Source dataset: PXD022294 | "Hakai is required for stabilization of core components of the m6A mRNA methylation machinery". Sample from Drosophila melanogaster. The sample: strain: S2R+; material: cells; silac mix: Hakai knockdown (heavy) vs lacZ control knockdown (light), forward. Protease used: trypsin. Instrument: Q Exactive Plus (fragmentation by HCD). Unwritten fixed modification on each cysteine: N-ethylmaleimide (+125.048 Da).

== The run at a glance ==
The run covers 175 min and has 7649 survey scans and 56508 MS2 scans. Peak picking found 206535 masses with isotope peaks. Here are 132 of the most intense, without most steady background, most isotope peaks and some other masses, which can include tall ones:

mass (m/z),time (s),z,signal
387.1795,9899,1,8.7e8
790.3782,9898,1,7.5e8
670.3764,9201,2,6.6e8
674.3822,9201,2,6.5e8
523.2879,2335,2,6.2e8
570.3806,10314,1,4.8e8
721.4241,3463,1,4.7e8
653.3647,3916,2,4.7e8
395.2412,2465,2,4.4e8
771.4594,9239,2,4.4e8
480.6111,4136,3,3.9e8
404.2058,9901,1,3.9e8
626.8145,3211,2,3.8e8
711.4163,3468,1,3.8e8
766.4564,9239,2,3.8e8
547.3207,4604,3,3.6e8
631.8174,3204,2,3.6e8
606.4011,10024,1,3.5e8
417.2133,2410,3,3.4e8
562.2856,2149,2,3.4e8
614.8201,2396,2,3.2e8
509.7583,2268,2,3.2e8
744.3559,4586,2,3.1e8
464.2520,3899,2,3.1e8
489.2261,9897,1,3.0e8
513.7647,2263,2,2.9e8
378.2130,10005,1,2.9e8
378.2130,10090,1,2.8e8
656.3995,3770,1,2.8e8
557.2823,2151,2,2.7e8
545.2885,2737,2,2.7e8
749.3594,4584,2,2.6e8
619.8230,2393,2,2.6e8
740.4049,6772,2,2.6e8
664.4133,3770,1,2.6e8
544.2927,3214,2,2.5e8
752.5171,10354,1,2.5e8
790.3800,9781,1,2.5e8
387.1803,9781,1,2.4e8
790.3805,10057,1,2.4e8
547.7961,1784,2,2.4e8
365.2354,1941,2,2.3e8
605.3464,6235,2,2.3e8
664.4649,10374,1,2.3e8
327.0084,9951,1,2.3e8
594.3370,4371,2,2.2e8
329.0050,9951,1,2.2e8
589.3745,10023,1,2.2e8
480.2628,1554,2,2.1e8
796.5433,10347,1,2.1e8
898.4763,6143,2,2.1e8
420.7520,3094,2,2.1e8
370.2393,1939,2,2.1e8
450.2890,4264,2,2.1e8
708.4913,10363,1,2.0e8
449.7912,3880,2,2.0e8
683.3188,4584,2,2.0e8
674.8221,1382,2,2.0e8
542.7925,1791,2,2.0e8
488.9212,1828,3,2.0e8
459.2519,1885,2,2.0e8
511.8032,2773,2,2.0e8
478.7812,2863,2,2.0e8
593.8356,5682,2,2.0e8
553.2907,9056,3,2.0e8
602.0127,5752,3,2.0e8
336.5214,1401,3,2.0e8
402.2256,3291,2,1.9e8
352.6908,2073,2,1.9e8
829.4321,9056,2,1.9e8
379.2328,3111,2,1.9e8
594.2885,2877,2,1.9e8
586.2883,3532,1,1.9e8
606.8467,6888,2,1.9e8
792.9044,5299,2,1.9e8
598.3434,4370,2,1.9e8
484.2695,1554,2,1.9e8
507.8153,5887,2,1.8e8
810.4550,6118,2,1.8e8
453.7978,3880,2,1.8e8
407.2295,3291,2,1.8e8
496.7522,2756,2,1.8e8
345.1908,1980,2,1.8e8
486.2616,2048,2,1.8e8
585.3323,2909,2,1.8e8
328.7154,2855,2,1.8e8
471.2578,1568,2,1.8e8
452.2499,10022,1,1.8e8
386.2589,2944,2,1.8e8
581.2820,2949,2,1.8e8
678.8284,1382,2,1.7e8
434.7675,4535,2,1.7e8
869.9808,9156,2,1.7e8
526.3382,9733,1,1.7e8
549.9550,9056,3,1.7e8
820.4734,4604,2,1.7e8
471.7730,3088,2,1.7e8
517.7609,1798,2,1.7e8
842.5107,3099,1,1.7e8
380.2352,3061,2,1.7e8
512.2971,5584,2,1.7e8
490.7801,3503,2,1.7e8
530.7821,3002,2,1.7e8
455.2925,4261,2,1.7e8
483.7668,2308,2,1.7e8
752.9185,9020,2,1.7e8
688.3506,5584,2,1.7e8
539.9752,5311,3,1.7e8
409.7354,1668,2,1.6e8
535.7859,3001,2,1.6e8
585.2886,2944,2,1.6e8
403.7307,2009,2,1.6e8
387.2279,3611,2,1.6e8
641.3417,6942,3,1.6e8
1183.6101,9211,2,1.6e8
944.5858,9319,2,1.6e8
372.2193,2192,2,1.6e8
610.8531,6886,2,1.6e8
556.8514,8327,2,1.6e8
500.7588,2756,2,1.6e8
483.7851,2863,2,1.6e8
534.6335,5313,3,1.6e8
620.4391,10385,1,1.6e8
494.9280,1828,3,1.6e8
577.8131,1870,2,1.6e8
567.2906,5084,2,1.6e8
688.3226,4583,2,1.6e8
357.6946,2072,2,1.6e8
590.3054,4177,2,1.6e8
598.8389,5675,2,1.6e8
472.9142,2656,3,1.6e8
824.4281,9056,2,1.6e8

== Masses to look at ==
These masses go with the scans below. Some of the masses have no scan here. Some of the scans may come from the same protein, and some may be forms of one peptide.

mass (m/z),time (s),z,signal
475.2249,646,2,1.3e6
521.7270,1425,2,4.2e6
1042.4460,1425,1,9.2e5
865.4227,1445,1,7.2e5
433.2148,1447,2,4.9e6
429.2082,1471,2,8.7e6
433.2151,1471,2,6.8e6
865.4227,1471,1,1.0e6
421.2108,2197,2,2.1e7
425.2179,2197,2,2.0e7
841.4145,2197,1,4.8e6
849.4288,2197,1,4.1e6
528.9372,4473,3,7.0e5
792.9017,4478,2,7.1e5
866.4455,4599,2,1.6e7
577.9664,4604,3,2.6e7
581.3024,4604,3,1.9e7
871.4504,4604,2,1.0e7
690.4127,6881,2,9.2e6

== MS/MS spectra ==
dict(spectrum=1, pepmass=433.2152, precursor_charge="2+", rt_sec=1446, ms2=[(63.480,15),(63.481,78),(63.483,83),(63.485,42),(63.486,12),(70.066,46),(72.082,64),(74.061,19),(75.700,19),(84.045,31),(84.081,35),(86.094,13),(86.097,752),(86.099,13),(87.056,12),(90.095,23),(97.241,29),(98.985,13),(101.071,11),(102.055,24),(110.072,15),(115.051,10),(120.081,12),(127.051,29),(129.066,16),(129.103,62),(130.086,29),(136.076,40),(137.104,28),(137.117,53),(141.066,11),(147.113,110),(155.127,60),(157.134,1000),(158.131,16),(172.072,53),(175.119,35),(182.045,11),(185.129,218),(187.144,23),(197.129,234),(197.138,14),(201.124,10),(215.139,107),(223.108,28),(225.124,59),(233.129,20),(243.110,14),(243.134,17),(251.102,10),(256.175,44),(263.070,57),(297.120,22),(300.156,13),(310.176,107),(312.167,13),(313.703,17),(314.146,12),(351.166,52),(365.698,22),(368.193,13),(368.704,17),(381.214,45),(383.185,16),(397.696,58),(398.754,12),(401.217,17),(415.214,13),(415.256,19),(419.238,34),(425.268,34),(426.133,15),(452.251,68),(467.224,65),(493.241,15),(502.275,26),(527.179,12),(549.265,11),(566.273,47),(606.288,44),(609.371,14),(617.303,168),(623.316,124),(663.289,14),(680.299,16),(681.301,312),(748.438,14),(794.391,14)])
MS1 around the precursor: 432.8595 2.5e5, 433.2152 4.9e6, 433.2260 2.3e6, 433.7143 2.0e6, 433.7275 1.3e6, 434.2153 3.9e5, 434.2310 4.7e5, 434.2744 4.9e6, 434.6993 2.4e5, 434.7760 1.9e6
Best candidate: AIDM[+15.9949]YTK[+8.0142] (confidence 0.99)
Source protein: protein-serine/threonine phosphatase (PpD3, Q9VH81)
Peak annotations:
155.127 y1
256.175 y2
419.238 y3
566.273 y4
681.301 y5
794.391 y6
397.696 y6²⁺
185.129 b2
300.156 b3
137.117 y1-H2O
502.275 y4-CH4SO
617.303 y5-CH4SO
663.289 y5-H2O
365.698 y6-CH4SO²⁺
157.134 a2
401.217 precursor-CH4SO²⁺
263.070 internal DM[+15.9949]
426.133 internal DM[+15.9949]Y
527.179 internal DM[+15.9949]YT
74.061 imm T
86.097 imm L/I
136.076 imm Y

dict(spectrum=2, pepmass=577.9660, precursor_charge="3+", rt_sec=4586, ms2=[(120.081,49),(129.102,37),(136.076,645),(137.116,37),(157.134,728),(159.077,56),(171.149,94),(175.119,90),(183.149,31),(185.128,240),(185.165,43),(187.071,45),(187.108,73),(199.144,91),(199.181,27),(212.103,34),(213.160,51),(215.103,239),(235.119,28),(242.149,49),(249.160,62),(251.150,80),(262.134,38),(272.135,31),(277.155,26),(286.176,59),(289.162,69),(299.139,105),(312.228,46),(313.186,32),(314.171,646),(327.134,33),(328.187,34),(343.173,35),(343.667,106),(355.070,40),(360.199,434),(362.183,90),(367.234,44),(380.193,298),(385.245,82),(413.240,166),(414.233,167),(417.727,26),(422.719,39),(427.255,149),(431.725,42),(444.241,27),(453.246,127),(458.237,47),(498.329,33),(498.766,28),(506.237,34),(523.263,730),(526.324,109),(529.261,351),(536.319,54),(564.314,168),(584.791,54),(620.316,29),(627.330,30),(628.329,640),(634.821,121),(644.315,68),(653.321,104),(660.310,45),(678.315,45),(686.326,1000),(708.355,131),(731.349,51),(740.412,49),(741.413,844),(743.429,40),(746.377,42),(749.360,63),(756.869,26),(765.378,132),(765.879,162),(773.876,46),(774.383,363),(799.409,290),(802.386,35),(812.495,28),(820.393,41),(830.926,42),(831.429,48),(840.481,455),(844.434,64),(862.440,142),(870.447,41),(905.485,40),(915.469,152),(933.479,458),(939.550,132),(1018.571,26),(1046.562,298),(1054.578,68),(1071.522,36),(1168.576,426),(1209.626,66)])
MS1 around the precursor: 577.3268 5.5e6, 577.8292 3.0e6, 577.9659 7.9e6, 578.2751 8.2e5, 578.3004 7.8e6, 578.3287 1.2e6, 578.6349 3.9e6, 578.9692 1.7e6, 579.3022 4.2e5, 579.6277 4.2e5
Best candidate: AIELHPNSAIYYANR (confidence 0.99)
Source protein: protein-serine/threonine phosphatase (PpD3, Q9VH81)
Peak annotations:
175.119 y1
289.162 y2
360.199 y3
523.263 y4
262.134 y4²⁺
686.326 y5
343.667 y5²⁺
799.409 y6
870.447 y7
1071.522 y9
1168.576 y10
584.791 y10²⁺
653.321 y11²⁺
774.383 y13²⁺
830.926 y14²⁺
185.128 b2
314.171 b3
427.255 b4
564.314 b5
862.440 b8
431.725 b8²⁺
933.479 b9
1046.562 b10
1209.626 b11
272.135 y2-NH3
343.173 y3-NH3
506.237 y4-NH3
644.315 y11-H2O²⁺
765.378 y13-H2O²⁺
844.434 b8-H2O
422.719 b8-H2O²⁺
915.469 b9-H2O
458.237 b9-H2O²⁺
157.134 a2
286.176 a3
536.319 a5
905.485 a9
1018.571 a10
159.077 internal SA
212.103 internal PN
235.119 internal HP
249.160 internal IY-CO
251.150 internal LH
277.155 internal IY
299.139 internal YY-CO
327.134 internal YY
362.183 internal ELH-H2O
380.193 internal ELH
136.076 imm Y
765.879 y13-H2O²⁺+i
831.429 y14²⁺+i

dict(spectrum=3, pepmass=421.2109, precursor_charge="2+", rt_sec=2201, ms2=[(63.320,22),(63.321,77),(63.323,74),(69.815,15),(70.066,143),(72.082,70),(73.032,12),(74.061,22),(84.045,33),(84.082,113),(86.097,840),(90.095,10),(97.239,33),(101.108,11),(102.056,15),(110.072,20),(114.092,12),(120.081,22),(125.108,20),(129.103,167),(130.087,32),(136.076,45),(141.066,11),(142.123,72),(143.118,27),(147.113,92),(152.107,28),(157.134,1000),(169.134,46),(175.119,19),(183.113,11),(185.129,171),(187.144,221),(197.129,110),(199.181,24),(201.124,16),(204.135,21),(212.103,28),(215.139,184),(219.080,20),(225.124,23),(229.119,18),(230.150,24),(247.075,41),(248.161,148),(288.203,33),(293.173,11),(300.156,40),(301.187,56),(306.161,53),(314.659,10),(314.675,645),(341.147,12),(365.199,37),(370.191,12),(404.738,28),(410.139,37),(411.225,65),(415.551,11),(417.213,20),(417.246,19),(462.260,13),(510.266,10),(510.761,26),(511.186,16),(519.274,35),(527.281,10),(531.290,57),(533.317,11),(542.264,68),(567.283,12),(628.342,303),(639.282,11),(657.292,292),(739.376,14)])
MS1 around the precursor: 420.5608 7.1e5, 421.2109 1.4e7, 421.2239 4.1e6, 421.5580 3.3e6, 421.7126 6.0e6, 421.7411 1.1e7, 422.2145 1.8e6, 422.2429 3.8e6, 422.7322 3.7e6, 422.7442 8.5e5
Relative to scan 1, this peptide measures about 24.01 Da lighter. Recurring here: scan 1's b2 and b3. Moved by the same mass: that scan's y4 to 542.264, y5 to 657.292.
Best candidate: AIDMYTK (confidence 0.98)
Source protein: protein-serine/threonine phosphatase (PpD3, Q9VH81)
Peak annotations:
147.113 y1
248.161 y2
411.225 y3
542.264 y4
657.292 y5
185.129 b2
300.156 b3
129.103 y1-H2O
130.087 y1-NH3
230.150 y2-H2O
639.282 y5-H2O
157.134 a2
201.124 internal ID-CO
219.080 internal DM-CO
229.119 internal ID
247.075 internal DM
410.139 internal DMY
511.186 internal DMYT
74.061 imm T
84.082 imm K-NH3
86.097 imm L/I
101.108 imm K
136.076 imm Y

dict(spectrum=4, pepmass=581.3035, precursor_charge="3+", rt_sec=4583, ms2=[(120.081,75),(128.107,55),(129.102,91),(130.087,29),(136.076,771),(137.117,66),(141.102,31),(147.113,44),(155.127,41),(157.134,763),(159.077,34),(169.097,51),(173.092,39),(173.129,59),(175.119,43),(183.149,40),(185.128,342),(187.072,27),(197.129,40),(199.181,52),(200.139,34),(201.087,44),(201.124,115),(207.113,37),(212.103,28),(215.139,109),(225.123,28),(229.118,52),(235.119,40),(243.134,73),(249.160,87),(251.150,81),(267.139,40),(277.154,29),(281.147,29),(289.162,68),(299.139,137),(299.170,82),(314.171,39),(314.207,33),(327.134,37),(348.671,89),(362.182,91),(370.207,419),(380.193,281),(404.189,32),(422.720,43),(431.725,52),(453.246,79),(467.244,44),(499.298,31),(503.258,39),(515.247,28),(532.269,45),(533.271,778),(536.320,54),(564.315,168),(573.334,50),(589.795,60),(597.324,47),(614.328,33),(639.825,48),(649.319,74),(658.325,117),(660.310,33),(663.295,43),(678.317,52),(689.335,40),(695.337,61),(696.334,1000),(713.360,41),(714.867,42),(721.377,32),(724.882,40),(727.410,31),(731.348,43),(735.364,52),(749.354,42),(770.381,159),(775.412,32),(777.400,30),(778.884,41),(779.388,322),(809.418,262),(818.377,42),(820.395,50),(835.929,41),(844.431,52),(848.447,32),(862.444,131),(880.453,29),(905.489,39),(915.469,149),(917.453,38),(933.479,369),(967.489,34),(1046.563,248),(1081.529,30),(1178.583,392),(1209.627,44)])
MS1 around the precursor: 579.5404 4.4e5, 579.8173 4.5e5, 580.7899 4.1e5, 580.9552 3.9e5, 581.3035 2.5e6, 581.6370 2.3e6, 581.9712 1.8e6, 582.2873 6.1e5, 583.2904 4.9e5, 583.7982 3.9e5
Relative to scan 2, the neutral mass is about 10.01 Da heavier. Recurring here: that scan's b2, b3, b5, b8, b8²⁺, b9, b10 and b11. Moved by the same mass, divided by the ion's charge: scan 2's y2 to 299.170, y3 to 370.207, y4 to 533.271, y4²⁺ to 267.139, y5 to 696.334.
Best candidate: AIELHPNSAIYYANR[+10.0083] (confidence 0.99)
Source protein: protein-serine/threonine phosphatase (PpD3, Q9VH81)
Peak annotations:
299.170 y2
370.207 y3
533.271 y4
267.139 y4²⁺
696.334 y5
348.671 y5²⁺
809.418 y6
880.453 y7
967.489 y8
1081.529 y9
1178.583 y10
589.795 y10²⁺
658.325 y11²⁺
714.867 y12²⁺
835.929 y14²⁺
185.128 b2
314.171 b3
564.315 b5
775.412 b7
862.444 b8
431.725 b8²⁺
933.479 b9
467.244 b9²⁺
1046.563 b10
1209.627 b11
779.388 b14²⁺
532.269 y9-H2O²⁺
649.319 y11-H2O²⁺
844.431 b8-H2O
422.720 b8-H2O²⁺
915.469 b9-H2O
713.360 b13-H2O²⁺
770.381 b14-H2O²⁺
157.134 a2
536.320 a5
905.489 a9
159.077 internal SA
212.103 internal PN
215.139 internal IE-CO
225.123 internal IE-H2O
235.119 internal HP
243.134 internal IE
249.160 internal IY-CO
251.150 internal LH
277.154 internal IY
299.139 internal YY-CO
327.134 internal YY
362.182 internal ELH-H2O
380.193 internal ELH
136.076 imm Y

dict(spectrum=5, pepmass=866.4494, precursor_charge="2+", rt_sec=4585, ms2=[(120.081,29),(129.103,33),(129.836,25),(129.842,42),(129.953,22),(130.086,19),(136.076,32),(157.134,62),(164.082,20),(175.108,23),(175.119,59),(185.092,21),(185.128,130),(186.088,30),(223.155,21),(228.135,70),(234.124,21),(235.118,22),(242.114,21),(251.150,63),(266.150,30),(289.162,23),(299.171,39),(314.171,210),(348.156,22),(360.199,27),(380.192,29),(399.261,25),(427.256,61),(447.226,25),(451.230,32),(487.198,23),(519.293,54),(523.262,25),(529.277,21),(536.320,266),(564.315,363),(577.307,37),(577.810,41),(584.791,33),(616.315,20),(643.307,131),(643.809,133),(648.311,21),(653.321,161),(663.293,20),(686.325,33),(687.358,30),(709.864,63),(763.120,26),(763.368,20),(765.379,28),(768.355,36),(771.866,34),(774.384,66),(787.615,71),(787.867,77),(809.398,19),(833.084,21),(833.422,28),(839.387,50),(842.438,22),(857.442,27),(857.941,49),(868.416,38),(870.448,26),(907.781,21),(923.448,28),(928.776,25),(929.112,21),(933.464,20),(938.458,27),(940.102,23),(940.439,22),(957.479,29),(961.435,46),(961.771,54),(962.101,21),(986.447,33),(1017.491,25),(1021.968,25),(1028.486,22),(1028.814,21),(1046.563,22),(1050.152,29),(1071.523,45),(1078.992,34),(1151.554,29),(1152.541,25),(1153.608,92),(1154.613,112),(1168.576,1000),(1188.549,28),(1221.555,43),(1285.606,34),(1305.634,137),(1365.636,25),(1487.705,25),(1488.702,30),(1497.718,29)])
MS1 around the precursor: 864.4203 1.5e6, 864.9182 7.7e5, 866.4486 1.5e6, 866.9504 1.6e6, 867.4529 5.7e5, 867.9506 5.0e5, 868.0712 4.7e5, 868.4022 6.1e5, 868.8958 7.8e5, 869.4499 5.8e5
Same neutral mass as scan 2, at another charge and at about the same time. Recurring here: scan 2's y4, y5, y7, y9, y10, y10²⁺, y11²⁺ and y13²⁺.
Best candidate: AIELHPNSAIYYANR (confidence 0.99)
Source protein: protein-serine/threonine phosphatase (PpD3, Q9VH81)
Peak annotations:
175.119 y1
289.162 y2
360.199 y3
523.262 y4
686.325 y5
870.448 y7
957.479 y8
1071.523 y9
1168.576 y10
584.791 y10²⁺
1305.634 y11
653.321 y11²⁺
709.864 y12²⁺
774.384 y13²⁺
185.128 b2
314.171 b3
427.256 b4
564.315 b5
1046.563 b10
1151.554 y10-NH3
765.379 y13-H2O²⁺
157.134 a2
399.261 a4
536.320 a5
857.442 precursor-H2O²⁺
186.088 internal AN
223.155 internal LH-CO
235.118 internal HP
251.150 internal LH
380.192 internal ELH
136.076 imm Y
857.941 precursor-H2O²⁺+i

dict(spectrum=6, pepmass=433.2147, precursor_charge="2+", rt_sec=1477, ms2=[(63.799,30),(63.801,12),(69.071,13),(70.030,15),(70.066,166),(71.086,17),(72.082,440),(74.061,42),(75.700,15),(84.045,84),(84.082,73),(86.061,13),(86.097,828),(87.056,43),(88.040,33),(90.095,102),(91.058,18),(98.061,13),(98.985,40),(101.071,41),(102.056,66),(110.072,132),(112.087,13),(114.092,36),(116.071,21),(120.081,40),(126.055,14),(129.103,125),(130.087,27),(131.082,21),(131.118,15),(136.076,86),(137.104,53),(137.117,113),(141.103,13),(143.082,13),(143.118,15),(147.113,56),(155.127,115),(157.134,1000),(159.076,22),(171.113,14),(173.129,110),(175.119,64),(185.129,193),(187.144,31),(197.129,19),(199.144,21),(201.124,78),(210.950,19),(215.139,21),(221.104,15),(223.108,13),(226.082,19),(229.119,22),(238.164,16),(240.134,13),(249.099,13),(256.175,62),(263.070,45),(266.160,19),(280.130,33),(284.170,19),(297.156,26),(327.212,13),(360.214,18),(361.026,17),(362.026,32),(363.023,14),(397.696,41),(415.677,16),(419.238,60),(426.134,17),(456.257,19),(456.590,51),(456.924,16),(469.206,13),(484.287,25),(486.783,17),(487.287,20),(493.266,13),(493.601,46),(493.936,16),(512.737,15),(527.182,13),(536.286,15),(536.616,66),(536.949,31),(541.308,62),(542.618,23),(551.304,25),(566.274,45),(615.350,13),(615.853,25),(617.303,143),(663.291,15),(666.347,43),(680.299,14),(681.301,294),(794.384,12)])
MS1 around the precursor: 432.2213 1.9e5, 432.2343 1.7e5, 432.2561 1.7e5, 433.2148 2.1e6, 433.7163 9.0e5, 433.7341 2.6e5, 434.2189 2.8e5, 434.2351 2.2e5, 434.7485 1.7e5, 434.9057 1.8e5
The same precursor as scan 1. The peaks in common include that scan's b2, y1, y2, y3, y4, y5, y6 and y6²⁺.
Best candidate: AIDM[+15.9949]YTK[+8.0142] (confidence 0.99)
Source protein: protein-serine/threonine phosphatase (PpD3, Q9VH81)
Peak annotations:
155.127 y1
256.175 y2
419.238 y3
566.274 y4
681.301 y5
794.384 y6
397.696 y6²⁺
185.129 b2
137.117 y1-H2O
238.164 y2-H2O
617.303 y5-CH4SO
663.291 y5-H2O
157.134 a2
201.124 internal ID-CO
229.119 internal ID
263.070 internal DM[+15.9949]
426.134 internal DM[+15.9949]Y
527.182 internal DM[+15.9949]YT
74.061 imm T
86.097 imm L/I
88.040 imm D
136.076 imm Y

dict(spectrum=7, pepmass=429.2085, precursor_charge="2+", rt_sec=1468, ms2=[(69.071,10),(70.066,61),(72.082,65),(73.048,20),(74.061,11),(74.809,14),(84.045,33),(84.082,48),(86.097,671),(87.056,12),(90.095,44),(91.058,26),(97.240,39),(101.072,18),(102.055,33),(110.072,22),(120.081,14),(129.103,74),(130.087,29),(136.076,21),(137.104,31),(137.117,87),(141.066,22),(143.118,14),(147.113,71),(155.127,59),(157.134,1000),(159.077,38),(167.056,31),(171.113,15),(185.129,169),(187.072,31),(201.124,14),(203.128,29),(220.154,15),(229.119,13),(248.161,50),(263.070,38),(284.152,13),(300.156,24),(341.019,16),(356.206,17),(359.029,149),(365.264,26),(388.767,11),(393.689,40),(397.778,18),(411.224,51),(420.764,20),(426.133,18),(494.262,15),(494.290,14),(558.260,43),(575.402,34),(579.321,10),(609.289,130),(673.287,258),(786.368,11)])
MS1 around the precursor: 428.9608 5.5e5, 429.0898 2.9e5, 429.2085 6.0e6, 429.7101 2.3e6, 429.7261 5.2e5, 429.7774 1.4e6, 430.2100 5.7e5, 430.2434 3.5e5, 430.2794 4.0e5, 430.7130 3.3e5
Relative to scan 6, the neutral mass is about 8.01 Da lighter. Recurring here: that scan's b2. Moved by the same mass: scan 6's y1 to 147.113, y2 to 248.161, y3 to 411.224, y4 to 558.260, y5 to 673.287.
Best candidate: AIDM[+15.9949]YTK (confidence 0.99)
Source protein: protein-serine/threonine phosphatase (PpD3, Q9VH81)
Peak annotations:
147.113 y1
248.161 y2
411.224 y3
558.260 y4
673.287 y5
786.368 y6
393.689 y6²⁺
185.129 b2
300.156 b3
129.103 y1-H2O
130.087 y1-NH3
494.262 y4-CH4SO
609.289 y5-CH4SO
157.134 a2
201.124 internal ID-CO
229.119 internal ID
263.070 internal DM[+15.9949]
426.133 internal DM[+15.9949]Y
74.061 imm T
84.082 imm K-NH3
86.097 imm L/I
136.076 imm Y

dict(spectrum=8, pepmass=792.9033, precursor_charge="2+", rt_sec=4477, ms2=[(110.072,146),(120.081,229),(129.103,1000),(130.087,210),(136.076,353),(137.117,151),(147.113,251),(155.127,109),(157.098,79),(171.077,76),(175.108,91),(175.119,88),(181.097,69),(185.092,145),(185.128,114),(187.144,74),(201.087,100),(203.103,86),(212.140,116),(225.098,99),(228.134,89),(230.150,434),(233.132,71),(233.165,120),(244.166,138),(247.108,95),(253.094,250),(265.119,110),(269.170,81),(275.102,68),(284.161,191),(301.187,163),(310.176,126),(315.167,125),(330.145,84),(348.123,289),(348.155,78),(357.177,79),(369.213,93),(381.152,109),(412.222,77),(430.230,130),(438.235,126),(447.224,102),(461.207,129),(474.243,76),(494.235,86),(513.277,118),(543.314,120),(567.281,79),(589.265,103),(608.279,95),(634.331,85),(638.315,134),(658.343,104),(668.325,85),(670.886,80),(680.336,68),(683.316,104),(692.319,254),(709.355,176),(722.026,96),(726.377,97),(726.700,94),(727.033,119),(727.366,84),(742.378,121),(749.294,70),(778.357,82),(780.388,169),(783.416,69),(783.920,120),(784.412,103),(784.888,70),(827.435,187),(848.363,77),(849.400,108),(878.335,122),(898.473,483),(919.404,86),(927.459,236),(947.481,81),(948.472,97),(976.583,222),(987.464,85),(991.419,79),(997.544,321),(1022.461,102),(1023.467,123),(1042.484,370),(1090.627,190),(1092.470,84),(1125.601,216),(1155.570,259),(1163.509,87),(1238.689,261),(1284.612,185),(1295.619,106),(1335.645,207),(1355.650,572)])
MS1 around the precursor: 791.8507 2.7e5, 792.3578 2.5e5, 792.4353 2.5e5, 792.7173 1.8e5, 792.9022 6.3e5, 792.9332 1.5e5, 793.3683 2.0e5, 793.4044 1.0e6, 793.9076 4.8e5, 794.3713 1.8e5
Best candidate: TKAELDFAAAEQYK (confidence 0.99)
Source protein: protein-serine/threonine phosphatase (PpD3, Q9VH81)
Peak annotations:
147.113 y1
310.176 y2
438.235 y3
567.281 y4
638.315 y5
709.355 y6
780.388 y7
927.459 y8
1042.484 y9
1155.570 y10
1284.612 y11
1355.650 y12
742.378 y13²⁺
230.150 b2
301.187 b3
430.230 b4
543.314 b5
658.343 b6
947.481 b9
474.243 b9²⁺
129.103 y1-H2O
130.087 y1-NH3
692.319 y6-NH3
212.140 b2-H2O
284.161 b3-NH3
412.222 b4-H2O
447.224 internal LDFA
120.081 imm F
136.076 imm Y

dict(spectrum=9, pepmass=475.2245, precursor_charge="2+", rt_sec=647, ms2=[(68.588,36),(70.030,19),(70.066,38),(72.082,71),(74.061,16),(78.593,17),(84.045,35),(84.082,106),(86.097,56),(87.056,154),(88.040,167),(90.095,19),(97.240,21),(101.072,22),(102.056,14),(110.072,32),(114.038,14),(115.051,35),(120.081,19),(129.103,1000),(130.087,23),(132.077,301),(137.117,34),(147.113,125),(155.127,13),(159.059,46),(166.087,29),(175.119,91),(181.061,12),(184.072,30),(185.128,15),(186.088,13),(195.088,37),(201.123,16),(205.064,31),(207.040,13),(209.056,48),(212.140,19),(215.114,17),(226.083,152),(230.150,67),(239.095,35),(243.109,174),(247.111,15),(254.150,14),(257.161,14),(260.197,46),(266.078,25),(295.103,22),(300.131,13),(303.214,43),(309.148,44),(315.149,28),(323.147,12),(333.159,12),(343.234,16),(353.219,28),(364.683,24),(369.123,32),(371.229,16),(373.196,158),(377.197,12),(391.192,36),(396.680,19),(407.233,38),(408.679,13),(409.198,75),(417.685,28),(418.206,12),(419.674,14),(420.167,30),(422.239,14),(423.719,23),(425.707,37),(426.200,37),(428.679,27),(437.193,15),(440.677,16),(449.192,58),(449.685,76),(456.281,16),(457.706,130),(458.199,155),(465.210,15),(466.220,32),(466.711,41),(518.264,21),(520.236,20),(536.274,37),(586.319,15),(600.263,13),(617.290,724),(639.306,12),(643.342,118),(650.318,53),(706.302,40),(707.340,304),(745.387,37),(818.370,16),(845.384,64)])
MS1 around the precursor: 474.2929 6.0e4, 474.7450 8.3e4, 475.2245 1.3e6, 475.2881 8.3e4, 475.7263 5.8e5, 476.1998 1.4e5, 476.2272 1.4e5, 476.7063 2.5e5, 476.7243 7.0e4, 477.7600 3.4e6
Best candidate: NQGNEM[+15.9949]LK (confidence 0.99)
Source protein: protein-serine/threonine phosphatase (PpD3, Q9VH81)
Peak annotations:
147.113 y1
260.197 y2
407.233 y3
536.274 y4
650.318 y5
707.340 y6
418.206 y7²⁺
243.109 b2
300.131 b3
129.103 y1-H2O
130.087 y1-NH3
343.234 y3-CH4SO
518.264 y4-H2O
586.319 y5-CH4SO
643.342 y6-CH4SO
818.370 y7-NH3
409.198 y7-H2O²⁺
226.083 b2-NH3
87.056 a1
215.114 a2
466.220 precursor-H2O²⁺
466.711 precursor-NH3²⁺
84.045 imm E-H2O
84.082 imm K-NH3
86.097 imm L/I
101.072 imm Q
102.056 imm E

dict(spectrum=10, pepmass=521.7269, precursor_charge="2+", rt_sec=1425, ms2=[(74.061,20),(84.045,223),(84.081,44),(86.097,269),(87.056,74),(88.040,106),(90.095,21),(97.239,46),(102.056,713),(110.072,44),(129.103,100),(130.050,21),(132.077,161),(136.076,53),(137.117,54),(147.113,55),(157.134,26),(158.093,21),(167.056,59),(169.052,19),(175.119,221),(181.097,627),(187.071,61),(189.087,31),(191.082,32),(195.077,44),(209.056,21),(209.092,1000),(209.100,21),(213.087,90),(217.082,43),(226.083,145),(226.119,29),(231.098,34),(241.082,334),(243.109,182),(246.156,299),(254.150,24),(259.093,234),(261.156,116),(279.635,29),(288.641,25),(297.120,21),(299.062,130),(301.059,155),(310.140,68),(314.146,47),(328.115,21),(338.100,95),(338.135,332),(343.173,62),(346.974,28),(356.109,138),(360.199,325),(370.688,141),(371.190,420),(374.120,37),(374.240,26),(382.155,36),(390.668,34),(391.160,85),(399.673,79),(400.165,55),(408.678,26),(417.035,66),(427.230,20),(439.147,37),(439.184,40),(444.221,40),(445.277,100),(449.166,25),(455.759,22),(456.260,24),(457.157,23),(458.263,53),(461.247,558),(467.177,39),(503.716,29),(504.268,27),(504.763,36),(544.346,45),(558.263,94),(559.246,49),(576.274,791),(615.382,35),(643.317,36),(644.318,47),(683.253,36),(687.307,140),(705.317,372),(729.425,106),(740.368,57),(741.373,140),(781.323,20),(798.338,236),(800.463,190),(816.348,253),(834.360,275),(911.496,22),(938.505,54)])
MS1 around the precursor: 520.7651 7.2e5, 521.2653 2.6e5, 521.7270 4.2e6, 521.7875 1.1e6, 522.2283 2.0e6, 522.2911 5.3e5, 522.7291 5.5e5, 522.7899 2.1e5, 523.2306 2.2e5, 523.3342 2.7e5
Best candidate: [-17.0265]-QPEEDTNAR (confidence 0.99)
Source protein: protein-serine/threonine phosphatase (PpD3, Q9VH81)
Peak annotations:
175.119 y1
246.156 y2
360.199 y3
461.247 y4
576.274 y5
288.641 y5²⁺
705.317 y6
834.360 y7
209.092 b2
338.135 b3
467.177 b4
683.253 b6
158.093 y1-NH3
343.173 y3-NH3
444.221 y4-NH3
558.263 y5-H2O
559.246 y5-NH3
279.635 y5-H2O²⁺
687.307 y6-H2O
816.348 y7-H2O
408.678 y7-H2O²⁺
191.082 b2-H2O
449.166 b4-H2O
84.045 a1
181.097 a2
310.140 a3
439.184 a4
189.087 internal DT-CO
217.082 internal DT
231.098 internal EE-CO
241.082 internal EE-H2O
259.093 internal EE
356.109 internal EED-H2O
374.120 internal EED
74.061 imm T
87.056 imm N
88.040 imm D
102.056 imm E
Likely interfering peptide: NQANAVAINK/2 at m/z 521.79, with y1 147.113, b2 243.109, y2 261.156, b3 314.146, y3 374.240, y4 445.277, y5 544.346, y6 615.382, y7 729.425, y8 800.463

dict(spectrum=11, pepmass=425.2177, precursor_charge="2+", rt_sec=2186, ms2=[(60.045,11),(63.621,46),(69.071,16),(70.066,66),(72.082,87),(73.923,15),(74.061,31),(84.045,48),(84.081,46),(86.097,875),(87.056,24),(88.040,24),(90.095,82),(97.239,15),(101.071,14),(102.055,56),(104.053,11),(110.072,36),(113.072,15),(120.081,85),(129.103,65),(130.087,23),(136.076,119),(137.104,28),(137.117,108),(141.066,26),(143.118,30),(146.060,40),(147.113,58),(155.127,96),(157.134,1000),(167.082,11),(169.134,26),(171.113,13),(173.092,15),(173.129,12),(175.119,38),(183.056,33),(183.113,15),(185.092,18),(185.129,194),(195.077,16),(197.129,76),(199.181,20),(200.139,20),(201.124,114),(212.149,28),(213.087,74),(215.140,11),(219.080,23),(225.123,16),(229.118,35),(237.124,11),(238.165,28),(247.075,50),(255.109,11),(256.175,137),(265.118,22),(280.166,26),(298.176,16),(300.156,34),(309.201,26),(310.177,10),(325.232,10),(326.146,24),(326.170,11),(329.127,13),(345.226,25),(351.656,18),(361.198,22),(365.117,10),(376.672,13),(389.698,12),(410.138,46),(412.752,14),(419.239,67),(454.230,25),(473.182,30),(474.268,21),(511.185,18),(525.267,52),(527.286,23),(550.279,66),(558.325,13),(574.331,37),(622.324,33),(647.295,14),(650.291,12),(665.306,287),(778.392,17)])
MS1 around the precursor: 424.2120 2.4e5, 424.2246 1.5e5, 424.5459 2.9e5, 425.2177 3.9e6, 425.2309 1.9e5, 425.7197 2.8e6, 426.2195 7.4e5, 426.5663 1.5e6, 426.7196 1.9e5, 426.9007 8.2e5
Relative to scan 3, this peptide measures about 8.01 Da heavier. The peaks in common include scan 3's b2 and b3. Shifted by that mass: scan 3's y1 to 155.127, y2 to 256.175, y3 to 419.239, y4 to 550.279, y5 to 665.306.
Best candidate: AIDMYTK[+8.0142] (confidence 0.99)
Source protein: protein-serine/threonine phosphatase (PpD3, Q9VH81)
Peak annotations:
155.127 y1
256.175 y2
419.239 y3
550.279 y4
665.306 y5
778.392 y6
389.698 y6²⁺
185.129 b2
300.156 b3
137.117 y1-H2O
238.165 y2-H2O
647.295 y5-H2O
157.134 a2
201.124 internal ID-CO
219.080 internal DM-CO
229.118 internal ID
237.124 internal YT-CO
247.075 internal DM
265.118 internal YT
410.138 internal DMY
511.185 internal DMYT
74.061 imm T
86.097 imm L/I
88.040 imm D
104.053 imm M
136.076 imm Y

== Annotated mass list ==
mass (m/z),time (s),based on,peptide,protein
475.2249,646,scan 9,NQGNEM[+15.9949]LK,PpD3
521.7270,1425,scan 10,[-17.0265]-QPEEDTNAR,PpD3
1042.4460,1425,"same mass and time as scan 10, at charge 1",[-17.0265]-QPEEDTNAR,PpD3
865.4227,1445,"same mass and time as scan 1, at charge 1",AIDM[+15.9949]YTK[+8.0142],PpD3
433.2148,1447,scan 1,AIDM[+15.9949]YTK[+8.0142],PpD3
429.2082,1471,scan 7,AIDM[+15.9949]YTK,PpD3
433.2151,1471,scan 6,AIDM[+15.9949]YTK[+8.0142],PpD3
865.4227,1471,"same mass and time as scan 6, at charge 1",AIDM[+15.9949]YTK[+8.0142],PpD3
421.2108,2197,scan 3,AIDMYTK,PpD3
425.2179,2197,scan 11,AIDMYTK[+8.0142],PpD3
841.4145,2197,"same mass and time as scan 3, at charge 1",AIDMYTK,PpD3
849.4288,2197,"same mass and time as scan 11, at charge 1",AIDMYTK[+8.0142],PpD3
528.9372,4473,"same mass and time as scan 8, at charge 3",TKAELDFAAAEQYK,PpD3
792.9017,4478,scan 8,TKAELDFAAAEQYK,PpD3
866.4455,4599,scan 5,AIELHPNSAIYYANR,PpD3
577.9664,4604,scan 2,AIELHPNSAIYYANR,PpD3
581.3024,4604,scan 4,AIELHPNSAIYYANR[+10.0083],PpD3
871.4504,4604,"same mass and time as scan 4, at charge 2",AIELHPNSAIYYANR[+10.0083],PpD3
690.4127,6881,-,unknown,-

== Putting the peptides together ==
- Scans 1, 2, 3, 4, 5, 6, 7, 8, 9, 10 and 11: 5 peptides of protein-serine/threonine phosphatase (PpD3, Q9VH81). These scans cover residues 31-61 and 68-89 of its 520 residues.